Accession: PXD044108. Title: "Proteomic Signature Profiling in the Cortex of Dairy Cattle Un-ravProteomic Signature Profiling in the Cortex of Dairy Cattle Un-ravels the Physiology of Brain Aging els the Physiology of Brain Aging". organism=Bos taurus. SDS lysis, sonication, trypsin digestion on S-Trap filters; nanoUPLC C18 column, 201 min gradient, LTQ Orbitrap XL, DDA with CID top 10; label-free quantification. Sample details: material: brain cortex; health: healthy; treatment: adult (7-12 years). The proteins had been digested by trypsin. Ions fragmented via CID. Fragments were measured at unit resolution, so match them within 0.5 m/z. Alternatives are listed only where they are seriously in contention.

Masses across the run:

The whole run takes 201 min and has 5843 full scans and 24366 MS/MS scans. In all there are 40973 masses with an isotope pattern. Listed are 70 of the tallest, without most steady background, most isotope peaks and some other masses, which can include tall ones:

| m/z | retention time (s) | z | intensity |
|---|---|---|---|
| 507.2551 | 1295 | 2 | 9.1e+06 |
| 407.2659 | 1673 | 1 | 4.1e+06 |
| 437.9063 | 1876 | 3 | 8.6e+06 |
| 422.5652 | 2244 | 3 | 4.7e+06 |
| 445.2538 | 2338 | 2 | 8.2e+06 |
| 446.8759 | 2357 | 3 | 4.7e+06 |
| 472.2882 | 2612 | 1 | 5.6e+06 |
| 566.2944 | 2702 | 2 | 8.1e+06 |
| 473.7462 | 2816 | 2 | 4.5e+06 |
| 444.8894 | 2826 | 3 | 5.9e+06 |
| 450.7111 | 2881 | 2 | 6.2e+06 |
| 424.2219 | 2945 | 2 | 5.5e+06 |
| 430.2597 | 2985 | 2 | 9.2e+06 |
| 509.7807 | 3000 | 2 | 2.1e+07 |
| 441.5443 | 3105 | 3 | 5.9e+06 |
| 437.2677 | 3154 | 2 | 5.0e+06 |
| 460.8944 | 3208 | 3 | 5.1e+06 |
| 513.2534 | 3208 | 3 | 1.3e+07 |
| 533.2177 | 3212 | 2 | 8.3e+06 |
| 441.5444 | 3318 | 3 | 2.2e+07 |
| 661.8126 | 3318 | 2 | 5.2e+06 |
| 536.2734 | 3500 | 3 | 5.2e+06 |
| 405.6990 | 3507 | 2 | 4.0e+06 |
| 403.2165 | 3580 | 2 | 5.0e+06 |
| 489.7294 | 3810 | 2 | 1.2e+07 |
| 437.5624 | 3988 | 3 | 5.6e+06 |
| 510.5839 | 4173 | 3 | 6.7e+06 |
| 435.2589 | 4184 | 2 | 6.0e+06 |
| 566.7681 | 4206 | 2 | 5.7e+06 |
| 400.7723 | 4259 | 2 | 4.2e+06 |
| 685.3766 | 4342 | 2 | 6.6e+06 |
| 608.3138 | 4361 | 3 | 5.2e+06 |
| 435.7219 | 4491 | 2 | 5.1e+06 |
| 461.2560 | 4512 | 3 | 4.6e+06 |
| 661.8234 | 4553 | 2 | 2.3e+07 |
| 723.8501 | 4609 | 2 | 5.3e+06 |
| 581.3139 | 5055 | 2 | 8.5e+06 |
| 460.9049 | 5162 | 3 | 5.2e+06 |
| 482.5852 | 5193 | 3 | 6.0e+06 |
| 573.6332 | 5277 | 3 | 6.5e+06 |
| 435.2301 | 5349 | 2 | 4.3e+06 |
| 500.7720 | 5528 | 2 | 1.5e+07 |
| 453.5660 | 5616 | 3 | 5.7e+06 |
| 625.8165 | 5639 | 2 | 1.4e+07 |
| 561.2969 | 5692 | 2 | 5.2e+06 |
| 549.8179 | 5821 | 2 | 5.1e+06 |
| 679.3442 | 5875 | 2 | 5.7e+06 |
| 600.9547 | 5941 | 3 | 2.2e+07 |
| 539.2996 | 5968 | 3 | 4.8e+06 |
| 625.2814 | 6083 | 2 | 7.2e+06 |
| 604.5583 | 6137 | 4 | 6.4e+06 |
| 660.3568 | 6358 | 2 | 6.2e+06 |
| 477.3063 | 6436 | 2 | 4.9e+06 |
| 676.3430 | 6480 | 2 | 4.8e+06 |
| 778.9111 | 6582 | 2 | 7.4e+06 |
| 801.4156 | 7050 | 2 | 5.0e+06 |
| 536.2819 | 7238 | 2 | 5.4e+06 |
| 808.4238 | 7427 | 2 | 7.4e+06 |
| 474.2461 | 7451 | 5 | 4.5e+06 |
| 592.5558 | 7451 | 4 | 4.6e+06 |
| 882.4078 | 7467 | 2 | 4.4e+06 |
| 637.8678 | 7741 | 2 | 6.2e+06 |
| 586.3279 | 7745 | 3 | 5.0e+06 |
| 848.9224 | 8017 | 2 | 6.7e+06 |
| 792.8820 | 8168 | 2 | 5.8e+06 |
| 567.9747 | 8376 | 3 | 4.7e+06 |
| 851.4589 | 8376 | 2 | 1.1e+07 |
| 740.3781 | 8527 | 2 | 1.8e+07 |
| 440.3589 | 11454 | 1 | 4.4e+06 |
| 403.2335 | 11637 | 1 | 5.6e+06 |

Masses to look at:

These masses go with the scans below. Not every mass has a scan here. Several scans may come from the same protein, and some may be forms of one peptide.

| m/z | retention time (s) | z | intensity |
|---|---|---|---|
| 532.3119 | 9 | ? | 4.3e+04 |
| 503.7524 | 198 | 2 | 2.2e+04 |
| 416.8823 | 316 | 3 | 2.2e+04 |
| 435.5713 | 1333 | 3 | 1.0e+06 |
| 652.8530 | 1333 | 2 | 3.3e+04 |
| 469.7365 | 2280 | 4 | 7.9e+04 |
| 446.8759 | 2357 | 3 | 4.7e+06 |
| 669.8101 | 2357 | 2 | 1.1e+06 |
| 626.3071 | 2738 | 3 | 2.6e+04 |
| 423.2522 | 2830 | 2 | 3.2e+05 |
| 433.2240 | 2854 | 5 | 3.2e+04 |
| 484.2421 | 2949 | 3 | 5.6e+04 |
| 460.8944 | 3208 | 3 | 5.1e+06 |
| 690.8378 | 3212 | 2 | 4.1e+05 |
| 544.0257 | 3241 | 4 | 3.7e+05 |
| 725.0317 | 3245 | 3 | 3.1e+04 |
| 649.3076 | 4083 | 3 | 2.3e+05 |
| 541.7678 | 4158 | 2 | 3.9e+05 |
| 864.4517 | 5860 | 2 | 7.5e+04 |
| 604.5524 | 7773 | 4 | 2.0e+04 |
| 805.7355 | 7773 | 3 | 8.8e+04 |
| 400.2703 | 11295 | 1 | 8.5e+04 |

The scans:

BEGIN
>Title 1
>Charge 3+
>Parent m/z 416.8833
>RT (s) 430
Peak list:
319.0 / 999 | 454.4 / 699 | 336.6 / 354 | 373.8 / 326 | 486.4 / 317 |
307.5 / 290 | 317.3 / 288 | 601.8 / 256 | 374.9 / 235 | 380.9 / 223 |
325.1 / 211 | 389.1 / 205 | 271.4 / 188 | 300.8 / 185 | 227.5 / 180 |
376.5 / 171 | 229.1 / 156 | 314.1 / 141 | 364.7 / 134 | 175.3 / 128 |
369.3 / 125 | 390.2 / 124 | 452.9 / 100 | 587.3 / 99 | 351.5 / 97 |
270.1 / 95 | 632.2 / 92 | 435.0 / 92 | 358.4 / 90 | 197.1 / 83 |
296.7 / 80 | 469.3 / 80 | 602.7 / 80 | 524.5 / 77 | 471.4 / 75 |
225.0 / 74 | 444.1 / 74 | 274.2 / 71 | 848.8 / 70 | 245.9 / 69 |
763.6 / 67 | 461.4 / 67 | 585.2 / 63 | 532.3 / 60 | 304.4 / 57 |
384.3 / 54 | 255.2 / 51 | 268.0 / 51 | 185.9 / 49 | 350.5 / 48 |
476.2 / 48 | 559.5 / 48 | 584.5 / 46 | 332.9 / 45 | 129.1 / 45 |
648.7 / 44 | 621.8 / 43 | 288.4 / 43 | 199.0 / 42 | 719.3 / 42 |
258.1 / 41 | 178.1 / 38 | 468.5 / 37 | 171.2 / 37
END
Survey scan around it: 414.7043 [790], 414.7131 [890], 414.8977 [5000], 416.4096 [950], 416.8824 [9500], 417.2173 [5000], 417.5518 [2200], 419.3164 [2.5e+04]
Interpretation: RGSGKDGHHAAR
Match confidence: 0.99
Close rivals: none in contention
Protein: Myelin basic protein (MBP, P02687)
Fragment annotation: y1 at 175.3 | b2-NH3 at 197.1 | y3 at 317.3 | y6 2+ at 325.1 | b4 at 358.4 | y4 at 454.4 | b5-H2O at 468.5 | b5-NH3 at 469.3 | b5 at 486.4 | y7 at 763.6

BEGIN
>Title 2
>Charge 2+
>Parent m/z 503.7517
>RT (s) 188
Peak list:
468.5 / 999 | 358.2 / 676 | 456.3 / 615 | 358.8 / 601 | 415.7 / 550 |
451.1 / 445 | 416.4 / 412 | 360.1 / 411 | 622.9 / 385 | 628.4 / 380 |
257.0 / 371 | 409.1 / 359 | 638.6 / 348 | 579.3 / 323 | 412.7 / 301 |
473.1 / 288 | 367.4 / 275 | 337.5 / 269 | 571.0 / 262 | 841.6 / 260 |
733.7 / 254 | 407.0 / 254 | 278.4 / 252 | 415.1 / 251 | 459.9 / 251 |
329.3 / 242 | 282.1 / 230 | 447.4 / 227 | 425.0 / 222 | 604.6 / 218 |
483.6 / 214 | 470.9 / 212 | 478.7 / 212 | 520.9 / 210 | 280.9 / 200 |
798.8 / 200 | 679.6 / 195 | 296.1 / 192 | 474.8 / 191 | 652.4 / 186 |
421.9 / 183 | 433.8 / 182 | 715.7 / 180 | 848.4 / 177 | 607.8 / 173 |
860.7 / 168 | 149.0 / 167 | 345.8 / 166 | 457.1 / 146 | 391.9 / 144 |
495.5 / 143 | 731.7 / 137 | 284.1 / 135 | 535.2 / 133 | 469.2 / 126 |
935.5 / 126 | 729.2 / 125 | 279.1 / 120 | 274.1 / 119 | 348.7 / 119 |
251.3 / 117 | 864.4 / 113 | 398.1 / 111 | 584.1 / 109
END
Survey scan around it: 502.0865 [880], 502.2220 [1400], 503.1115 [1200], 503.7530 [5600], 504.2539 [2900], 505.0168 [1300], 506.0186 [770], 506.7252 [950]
Interpretation: ASDYKSAHK
Match confidence: 0.50
Close rivals: none in contention
Protein: Myelin basic protein (MBP, P02687), if the peptide is right
Fragment annotation: b3 at 274.1 | y2 at 284.1 | y6 2+ at 367.4 | y8 2+ at 468.5 | b6 at 652.4 | y7 at 848.4 | y8 at 935.5

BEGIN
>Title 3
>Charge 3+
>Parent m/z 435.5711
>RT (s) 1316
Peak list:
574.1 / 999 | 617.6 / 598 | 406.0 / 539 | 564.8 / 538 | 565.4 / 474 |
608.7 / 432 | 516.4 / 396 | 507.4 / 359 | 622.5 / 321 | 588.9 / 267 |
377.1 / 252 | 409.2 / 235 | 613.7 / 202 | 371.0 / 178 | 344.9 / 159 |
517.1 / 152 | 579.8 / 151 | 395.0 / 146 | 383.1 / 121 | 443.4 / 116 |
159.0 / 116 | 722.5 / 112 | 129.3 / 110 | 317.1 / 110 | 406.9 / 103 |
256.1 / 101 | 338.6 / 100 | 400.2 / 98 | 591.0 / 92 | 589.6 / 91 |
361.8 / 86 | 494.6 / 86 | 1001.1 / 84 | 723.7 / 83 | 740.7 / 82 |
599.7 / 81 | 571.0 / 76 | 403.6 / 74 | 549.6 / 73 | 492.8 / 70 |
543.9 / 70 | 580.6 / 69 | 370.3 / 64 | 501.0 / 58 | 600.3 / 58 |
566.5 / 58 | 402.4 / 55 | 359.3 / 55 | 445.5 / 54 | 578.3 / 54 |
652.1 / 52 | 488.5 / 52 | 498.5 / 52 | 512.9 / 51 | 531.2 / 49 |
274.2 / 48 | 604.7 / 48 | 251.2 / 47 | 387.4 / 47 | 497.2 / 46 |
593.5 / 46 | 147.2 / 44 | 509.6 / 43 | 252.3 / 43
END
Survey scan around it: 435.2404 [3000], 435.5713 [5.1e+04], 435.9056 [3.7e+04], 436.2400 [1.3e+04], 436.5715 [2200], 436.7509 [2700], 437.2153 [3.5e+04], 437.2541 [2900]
Interpretation: ASDYKSAHKGLK
Match confidence: 0.99
Close rivals: none in contention
Protein: Myelin basic protein (MBP, P02687)
Fragment annotation: y1 at 147.2 | b2 at 159.0 | b3-H2O at 256.1 | b3 at 274.2 | y3 at 317.1 | y7-H2O 2+ or b7 2+ at 361.8 | y7 2+ at 371.0 | y10 3+ at 383.1 | b9 2+ at 494.6 | y9-H2O 2+ at 507.4 | y9 2+ at 516.4 | y10 2+ at 574.1 | b11 2+ at 579.8 | y11 2+ at 617.6 | b6 at 652.1

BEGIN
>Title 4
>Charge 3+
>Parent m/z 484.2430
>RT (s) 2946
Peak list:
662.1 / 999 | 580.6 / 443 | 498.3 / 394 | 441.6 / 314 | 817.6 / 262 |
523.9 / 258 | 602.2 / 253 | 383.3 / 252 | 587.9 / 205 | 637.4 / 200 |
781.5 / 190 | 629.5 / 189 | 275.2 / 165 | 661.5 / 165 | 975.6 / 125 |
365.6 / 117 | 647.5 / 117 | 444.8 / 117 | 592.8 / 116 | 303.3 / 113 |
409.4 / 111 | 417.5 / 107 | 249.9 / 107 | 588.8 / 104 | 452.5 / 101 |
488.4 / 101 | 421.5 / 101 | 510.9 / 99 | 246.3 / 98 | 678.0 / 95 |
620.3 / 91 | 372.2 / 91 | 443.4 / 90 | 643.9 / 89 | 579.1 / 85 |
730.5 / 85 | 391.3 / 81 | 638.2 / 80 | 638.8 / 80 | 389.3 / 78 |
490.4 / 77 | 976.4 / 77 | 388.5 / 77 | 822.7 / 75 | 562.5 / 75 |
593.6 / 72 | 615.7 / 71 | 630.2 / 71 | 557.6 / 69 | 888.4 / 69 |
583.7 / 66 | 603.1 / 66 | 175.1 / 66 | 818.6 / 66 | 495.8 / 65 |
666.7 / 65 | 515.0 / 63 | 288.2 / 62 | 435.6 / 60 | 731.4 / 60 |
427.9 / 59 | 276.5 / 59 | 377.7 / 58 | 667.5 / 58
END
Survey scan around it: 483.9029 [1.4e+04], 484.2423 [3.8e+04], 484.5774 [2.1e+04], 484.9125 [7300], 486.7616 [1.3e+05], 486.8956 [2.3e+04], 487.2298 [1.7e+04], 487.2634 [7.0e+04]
Interpretation: KYLASASTMDHAR
Match confidence: 0.99
Close rivals: none in contention
Protein: Myelin basic protein (MBP, P02687)
Fragment annotation: y1 at 175.1 | y2 at 246.3 | y4 2+ at 249.9 | b2-NH3 at 275.2 | y3 at 383.3 | y7 2+ at 409.4 | y12 3+ at 441.6 | y8 2+ at 444.8 | y9 2+ at 488.4 | y4 at 498.3 | y10-H2O 2+ at 515.0 | y10 2+ at 523.9 | y11 2+ at 580.6 | y5 at 629.5 | b12 2+ at 638.8 | y12 2+ at 662.1 | y6 at 730.5 | y7 at 817.6 | y7 isotope at 818.6 | y8 at 888.4 | y9 at 975.6 | y9 isotope at 976.4

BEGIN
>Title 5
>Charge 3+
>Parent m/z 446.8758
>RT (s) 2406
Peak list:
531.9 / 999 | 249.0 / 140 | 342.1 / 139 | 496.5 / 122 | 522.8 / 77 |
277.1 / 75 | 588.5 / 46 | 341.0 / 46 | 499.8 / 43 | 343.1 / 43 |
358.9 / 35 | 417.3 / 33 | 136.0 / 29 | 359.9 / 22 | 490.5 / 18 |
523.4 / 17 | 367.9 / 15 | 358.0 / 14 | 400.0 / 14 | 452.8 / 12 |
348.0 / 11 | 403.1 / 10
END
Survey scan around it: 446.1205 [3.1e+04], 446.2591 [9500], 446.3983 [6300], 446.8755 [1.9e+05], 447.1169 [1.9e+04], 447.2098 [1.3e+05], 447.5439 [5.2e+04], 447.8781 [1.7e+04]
Interpretation: YLASASTM[Oxidation]DHAR
Match confidence: 0.90
Close rivals: none in contention
Protein: Myelin basic protein (MBP, P02687)
Fragment annotation: a2 at 249.0 | b2 at 277.1 | y9 2+ at 496.5 | y10-H2O 2+ at 522.8 | y10 2+ at 531.9 | y11 2+ at 588.5

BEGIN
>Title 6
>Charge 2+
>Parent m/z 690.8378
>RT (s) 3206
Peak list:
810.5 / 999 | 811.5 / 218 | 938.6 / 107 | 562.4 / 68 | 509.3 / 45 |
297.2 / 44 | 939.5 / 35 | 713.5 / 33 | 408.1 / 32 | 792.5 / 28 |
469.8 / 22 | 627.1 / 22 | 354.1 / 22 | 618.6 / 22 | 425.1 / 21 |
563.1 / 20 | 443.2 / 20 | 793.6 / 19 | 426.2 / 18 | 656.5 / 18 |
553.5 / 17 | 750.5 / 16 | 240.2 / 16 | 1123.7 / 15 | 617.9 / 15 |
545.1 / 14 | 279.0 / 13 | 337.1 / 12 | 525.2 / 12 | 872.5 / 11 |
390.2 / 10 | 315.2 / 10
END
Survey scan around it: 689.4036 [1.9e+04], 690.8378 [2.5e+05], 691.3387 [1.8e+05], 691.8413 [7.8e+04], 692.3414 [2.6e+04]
Interpretation: GAEGQKPGFGYGGR
Match confidence: 0.99
Close rivals: none in contention
Protein: Myelin basic protein (MBP, P02687)
Fragment annotation: b4-H2O at 297.2 | b5-H2O at 425.1 | y9 2+ at 469.8 | y5 at 509.3 | y11 2+ at 562.4 | y12 2+ at 627.1 | y7 at 713.5 | y8-H2O at 792.5 | y8 at 810.5 | y8 isotope at 811.5 | b9 at 872.5 | y9 at 938.6 | y9 isotope at 939.5

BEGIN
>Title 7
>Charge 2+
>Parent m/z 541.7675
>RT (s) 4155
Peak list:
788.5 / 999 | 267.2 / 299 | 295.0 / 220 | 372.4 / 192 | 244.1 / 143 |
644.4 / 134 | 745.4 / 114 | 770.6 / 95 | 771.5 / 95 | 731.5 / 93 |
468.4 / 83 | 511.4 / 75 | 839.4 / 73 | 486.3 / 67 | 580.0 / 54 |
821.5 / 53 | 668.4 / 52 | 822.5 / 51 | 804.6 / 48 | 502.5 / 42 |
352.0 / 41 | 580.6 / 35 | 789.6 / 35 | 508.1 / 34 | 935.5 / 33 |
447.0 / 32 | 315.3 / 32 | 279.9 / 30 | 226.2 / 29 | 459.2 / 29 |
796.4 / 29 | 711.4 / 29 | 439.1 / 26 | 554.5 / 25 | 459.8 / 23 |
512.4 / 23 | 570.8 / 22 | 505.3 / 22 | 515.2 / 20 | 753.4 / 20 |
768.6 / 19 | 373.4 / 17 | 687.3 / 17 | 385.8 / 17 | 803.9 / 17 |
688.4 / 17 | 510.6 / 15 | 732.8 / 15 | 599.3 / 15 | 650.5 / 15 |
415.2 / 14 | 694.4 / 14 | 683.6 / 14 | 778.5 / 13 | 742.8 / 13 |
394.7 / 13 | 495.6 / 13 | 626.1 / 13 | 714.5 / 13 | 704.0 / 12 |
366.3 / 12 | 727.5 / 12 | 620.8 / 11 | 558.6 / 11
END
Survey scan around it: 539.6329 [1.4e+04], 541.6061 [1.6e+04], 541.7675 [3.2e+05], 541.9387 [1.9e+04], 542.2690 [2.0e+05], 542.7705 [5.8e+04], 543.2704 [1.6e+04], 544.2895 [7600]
Interpretation: FFGSDR[Deamidated]GAPK
Match confidence: 0.90
Close rivals: none in contention
Protein: Myelin basic protein (MBP, P02687)
Fragment annotation: y2-H2O at 226.2 | y2 at 244.1 | a2 at 267.2 | b2 at 295.0 | y3 at 315.3 | y4 at 372.4 | y4 isotope at 373.4 | b4 at 439.1 | y9 2+ at 468.4 | y5-H2O at 511.4 | y6 at 644.4 | b6 at 711.4 | y7 at 731.5 | y8-H2O at 770.6 | y8 at 788.5 | y8 isotope at 789.6 | b8-H2O at 821.5 | b8 at 839.4 | y9 at 935.5

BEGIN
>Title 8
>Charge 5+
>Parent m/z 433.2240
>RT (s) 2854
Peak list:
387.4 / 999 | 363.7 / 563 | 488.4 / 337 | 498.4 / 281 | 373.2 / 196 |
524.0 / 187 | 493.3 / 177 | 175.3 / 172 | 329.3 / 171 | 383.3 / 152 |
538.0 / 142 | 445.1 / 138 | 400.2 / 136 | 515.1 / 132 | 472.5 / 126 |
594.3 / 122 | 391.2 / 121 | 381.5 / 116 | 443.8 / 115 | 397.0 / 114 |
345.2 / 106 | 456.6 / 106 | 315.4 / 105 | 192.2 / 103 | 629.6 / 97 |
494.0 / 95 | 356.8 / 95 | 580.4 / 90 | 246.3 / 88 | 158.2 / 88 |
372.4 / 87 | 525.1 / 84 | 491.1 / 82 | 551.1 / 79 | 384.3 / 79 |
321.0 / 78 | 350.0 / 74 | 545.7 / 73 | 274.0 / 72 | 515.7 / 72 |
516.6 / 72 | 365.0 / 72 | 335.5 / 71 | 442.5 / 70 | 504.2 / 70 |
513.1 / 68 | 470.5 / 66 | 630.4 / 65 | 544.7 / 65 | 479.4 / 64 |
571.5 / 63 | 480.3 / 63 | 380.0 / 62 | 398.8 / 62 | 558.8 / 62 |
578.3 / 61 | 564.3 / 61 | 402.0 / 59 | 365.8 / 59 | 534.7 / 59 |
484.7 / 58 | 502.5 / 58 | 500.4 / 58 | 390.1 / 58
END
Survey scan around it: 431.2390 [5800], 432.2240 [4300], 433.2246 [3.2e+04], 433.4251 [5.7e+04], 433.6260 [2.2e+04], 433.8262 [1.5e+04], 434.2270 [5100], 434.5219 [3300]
Against scan 4, this peptide measures about 711.38 Da heavier. Shared peaks include scan 4's y1, y2, y3, y4, y9 2+, y10 2+ and y11 2+.
Interpretation: RPSQRSKYLASASTMDHAR
Match confidence: 0.99
Close rivals: none in contention
Protein: Myelin basic protein (MBP, P02687)
Fragment annotation: y1 at 175.3 | y2 at 246.3 | y5 2+ at 315.4 | y3 at 383.3 | y11 3+ at 387.4 | y9 2+ at 488.4 | y4 at 498.4 | y10 2+ at 524.0 | y11 2+ at 580.4 | b10 2+ or b16 3+ at 594.3

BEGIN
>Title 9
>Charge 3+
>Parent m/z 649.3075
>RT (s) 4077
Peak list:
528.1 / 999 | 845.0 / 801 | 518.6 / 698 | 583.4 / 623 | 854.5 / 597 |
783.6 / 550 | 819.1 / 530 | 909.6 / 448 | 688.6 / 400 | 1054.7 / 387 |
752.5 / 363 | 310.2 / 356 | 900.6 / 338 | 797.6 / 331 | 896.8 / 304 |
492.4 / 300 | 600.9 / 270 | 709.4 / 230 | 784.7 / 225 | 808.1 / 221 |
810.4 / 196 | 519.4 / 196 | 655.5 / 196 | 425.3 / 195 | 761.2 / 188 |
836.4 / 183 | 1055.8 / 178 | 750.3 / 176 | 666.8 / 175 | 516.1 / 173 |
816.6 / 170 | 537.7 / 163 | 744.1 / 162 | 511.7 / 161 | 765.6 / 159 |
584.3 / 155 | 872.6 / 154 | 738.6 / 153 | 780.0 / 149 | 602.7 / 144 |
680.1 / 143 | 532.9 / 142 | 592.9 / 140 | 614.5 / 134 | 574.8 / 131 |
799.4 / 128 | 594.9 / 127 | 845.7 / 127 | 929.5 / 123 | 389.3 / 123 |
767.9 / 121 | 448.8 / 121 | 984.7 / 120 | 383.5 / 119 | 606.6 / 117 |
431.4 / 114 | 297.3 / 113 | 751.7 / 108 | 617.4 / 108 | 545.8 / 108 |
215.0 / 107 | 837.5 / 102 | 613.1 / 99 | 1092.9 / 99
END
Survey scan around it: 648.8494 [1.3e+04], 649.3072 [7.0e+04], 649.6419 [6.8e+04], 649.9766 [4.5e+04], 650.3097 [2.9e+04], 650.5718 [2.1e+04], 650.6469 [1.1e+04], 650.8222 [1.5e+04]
Relative to scan 6, the neutral mass is about 565.24 Da heavier. Recurring here: scan 6's b9. Moved by the same mass, divided by the ion's charge: scan 6's y9 2+ to 752.5 (y14 2+ here), y11 2+ to 845.0 (y16 2+ here), y12 2+ to 909.6 (y17 2+ here).
Interpretation: GAEGQKPGFGYGGR[Deamidated]ASDYK
Match confidence: 0.60
Close rivals: none in contention
Protein: Myelin basic protein (MBP, P02687), if the peptide is right
Fragment annotation: y2 at 310.2 | y3 at 425.3 | y5 at 583.4 | y5 isotope at 584.3 | y13 2+ at 688.6 | y14 2+ at 752.5 | y7 at 797.6 | y15 2+ at 816.6 | b17 2+ at 819.1 | y16 2+ at 845.0 | y8 at 854.5 | b9 at 872.6 | b18 2+ at 900.6 | y17 2+ at 909.6 | b10 at 929.5

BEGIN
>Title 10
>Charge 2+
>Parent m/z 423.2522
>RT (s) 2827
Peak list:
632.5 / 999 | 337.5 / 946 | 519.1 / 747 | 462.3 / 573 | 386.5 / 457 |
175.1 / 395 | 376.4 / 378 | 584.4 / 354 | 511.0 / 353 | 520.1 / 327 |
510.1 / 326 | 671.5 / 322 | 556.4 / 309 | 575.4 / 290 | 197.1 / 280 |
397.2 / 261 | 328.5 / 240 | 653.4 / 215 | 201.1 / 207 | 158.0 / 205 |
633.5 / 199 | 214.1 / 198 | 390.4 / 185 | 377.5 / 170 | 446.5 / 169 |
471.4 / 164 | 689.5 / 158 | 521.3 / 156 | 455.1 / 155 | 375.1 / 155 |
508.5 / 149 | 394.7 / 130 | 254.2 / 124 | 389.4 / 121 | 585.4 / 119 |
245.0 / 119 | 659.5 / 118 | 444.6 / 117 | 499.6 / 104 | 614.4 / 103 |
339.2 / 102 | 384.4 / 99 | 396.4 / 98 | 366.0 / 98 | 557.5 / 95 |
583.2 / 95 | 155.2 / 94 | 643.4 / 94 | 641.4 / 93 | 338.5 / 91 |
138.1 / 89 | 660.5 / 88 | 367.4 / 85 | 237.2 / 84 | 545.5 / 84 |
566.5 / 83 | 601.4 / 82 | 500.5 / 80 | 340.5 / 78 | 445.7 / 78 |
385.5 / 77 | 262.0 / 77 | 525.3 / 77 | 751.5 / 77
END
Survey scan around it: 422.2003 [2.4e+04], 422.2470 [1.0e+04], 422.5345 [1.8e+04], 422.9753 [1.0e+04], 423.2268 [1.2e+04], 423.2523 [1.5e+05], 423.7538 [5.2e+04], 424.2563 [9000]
Interpretation: GRGLSLSR
Match confidence: 0.99
Close rivals: none in contention
Protein: Myelin basic protein (MBP, P02687)
Fragment annotation: y1 at 175.1 | b2-NH3 at 197.1 | b2 at 214.1 | b3-NH3 at 254.2 | y2 at 262.0 | y3 at 375.1 | b4 at 384.4 | y4 at 462.3 | b5 at 471.4 | y5 at 575.4 | b6 at 584.4 | b6 isotope at 585.4 | y6-H2O at 614.4 | y6 at 632.5 | y6 isotope at 633.5 | b7-H2O at 653.4 | b7 at 671.5

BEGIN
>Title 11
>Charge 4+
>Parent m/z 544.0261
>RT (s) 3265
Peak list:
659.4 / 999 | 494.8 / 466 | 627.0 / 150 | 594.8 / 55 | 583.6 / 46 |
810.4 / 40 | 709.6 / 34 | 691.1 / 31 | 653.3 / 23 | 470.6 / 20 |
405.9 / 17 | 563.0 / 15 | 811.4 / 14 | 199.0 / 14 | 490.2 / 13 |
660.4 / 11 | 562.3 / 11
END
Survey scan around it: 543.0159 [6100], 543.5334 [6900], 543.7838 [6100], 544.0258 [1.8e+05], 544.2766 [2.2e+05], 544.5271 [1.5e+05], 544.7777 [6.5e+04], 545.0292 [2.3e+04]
Interpretation: TPPPSQGKGAEGQKPGFGYGGR
Match confidence: 0.90
Close rivals: none in contention
Protein: a variant or close relative of Myelin basic protein (MBP, P02687)
Fragment annotation: y12 2+ at 627.0 | y20 3+ at 659.4 | y14 2+ at 691.1 | y8 at 810.4 | y8 isotope at 811.4

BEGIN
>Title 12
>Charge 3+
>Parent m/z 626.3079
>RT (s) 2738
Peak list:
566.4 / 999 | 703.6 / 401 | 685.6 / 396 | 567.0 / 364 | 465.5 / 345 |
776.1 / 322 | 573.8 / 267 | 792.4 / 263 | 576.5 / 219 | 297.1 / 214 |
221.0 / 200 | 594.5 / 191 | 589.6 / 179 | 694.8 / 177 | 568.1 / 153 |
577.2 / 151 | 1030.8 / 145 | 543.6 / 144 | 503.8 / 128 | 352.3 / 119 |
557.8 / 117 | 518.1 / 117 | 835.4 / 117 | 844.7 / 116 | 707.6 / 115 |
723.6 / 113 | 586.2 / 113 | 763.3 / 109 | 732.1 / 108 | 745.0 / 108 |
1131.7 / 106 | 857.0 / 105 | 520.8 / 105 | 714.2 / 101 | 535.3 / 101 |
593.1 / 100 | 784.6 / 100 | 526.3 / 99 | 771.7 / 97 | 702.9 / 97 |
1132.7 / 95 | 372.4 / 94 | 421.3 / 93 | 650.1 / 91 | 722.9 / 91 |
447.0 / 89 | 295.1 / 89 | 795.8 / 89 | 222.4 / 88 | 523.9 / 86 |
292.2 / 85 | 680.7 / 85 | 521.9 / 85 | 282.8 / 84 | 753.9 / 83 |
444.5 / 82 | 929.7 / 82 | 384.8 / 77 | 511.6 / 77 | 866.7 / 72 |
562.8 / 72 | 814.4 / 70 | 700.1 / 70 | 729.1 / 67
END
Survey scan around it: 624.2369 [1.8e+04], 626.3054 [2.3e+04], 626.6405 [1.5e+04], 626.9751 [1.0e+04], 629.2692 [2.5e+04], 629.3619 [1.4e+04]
Interpretation: not identified

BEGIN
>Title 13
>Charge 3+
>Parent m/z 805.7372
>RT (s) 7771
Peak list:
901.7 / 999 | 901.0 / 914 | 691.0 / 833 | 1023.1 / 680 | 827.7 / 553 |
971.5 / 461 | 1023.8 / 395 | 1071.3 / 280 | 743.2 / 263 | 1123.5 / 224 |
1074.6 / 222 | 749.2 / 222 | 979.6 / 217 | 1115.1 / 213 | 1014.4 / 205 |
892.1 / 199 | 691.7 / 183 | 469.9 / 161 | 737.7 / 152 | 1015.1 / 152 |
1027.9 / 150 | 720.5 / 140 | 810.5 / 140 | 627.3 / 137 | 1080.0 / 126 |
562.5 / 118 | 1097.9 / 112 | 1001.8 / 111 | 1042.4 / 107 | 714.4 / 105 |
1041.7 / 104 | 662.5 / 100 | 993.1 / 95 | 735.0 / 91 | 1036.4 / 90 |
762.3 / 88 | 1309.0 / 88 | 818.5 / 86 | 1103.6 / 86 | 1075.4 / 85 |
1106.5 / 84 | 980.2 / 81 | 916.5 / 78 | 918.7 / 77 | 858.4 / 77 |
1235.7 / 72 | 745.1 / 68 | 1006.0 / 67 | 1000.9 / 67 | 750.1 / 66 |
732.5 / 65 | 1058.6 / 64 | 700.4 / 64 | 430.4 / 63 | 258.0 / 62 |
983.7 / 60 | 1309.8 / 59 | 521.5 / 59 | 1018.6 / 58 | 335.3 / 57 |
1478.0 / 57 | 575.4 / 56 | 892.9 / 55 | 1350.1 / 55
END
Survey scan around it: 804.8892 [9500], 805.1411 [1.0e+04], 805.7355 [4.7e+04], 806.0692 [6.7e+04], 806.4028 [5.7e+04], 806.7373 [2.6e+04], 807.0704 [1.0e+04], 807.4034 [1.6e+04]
Against scan 6, the neutral mass is about 1034.53 Da heavier. Recurring here: scan 6's y8, y9 2+, y11 2+ and y12 2+.
Interpretation: GLSLSR[Deamidated]FSWGAEGQKPGFGYGGR
Match confidence: 0.90
Close rivals: none in contention
Protein: Myelin basic protein (MBP, P02687)
Fragment annotation: b3 at 258.0 | y9 2+ at 469.9 | y11 2+ at 562.5 | y12 2+ at 627.3 | y13 2+ at 662.5 | y14 2+ at 691.0 | y21 3+ at 749.2 | b7 at 762.3 | y8 at 810.5 | y16-H2O 2+ at 818.5 | y16 2+ at 827.7 | y17-H2O 2+ at 892.1 | y17 2+ at 901.0 | y18 2+ at 979.6 | b9-NH3 at 1018.6 | y19 2+ at 1023.1 | b10-H2O at 1074.6 | y20 2+ at 1080.0 | y11-NH3 at 1106.5 | y11 at 1123.5 | y12-NH3 at 1235.7

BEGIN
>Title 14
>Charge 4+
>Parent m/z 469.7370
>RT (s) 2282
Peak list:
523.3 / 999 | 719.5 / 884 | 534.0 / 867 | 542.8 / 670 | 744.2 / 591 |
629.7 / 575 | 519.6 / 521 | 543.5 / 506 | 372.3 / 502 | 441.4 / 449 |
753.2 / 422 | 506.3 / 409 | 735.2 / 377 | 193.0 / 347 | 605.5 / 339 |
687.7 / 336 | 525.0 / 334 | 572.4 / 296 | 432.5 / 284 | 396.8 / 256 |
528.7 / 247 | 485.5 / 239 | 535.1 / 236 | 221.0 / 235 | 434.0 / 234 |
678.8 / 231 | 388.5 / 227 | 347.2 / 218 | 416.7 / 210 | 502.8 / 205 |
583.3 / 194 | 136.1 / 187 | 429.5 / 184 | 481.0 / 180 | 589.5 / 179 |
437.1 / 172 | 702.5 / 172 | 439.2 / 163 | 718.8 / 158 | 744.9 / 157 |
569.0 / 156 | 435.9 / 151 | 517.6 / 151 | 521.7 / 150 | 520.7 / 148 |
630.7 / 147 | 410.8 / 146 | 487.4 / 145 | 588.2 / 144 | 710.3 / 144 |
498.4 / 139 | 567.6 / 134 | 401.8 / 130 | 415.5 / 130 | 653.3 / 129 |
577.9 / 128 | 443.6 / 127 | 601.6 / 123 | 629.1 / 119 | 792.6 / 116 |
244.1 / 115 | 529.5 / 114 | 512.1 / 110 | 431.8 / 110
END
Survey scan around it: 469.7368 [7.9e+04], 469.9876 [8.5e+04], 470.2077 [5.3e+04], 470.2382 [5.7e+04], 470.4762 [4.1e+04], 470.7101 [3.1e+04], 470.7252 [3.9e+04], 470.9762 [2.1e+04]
Interpretation: DGHHAARTTHYGSLPQK
Match confidence: 0.99
Close rivals: none in contention
Protein: Myelin basic protein (MBP, P02687)
Fragment annotation: imm Y at 136.1 | y3 at 372.3 | y4 at 485.5 | y14 3+ at 523.3 | b10 2+ at 542.8 | y5 at 572.4 | b6 at 589.5 | y6 at 629.7 | y6 isotope at 630.7 | b14 2+ at 753.2 | y7 at 792.6

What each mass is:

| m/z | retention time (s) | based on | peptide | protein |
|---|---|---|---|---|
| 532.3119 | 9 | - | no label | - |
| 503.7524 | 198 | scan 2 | ASDYKSAHK (uncertain) | MBP, if the peptide is right |
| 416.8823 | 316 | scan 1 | RGSGKDGHHAAR | MBP |
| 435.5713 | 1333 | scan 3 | ASDYKSAHKGLK | MBP |
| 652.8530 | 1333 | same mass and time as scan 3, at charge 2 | ASDYKSAHKGLK | MBP |
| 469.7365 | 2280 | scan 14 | DGHHAARTTHYGSLPQK | MBP |
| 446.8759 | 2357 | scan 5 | YLASASTM[Oxidation]DHAR | MBP |
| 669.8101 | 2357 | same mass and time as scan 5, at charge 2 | YLASASTM[Oxidation]DHAR | MBP |
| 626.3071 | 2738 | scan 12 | no label | - |
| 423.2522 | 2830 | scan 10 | GRGLSLSR | MBP |
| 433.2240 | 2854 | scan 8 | RPSQRSKYLASASTMDHAR | MBP |
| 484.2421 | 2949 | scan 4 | KYLASASTMDHAR | MBP |
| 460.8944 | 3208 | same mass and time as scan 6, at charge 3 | GAEGQKPGFGYGGR | MBP |
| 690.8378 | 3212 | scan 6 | GAEGQKPGFGYGGR | MBP |
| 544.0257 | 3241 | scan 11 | TPPPSQGKGAEGQKPGFGYGGR | a variant or close relative of MBP |
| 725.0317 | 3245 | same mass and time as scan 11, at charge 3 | TPPPSQGKGAEGQKPGFGYGGR | a variant or close relative of MBP |
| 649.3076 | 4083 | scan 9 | GAEGQKPGFGYGGR[Deamidated]ASDYK (uncertain) | MBP, if the peptide is right |
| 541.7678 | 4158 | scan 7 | FFGSDR[Deamidated]GAPK | MBP |
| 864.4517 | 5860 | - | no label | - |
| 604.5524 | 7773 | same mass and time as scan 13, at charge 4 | GLSLSR[Deamidated]FSWGAEGQKPGFGYGGR | MBP |
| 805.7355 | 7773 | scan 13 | GLSLSR[Deamidated]FSWGAEGQKPGFGYGGR | MBP |
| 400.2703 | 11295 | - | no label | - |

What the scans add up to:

- Scans 1, 3, 4, 5, 6, 7, 8, 10, 11, 13 and 14: 11 peptides of Myelin basic protein (MBP, P02687) or of its close relatives. Scans 2 and 9 may belong here too.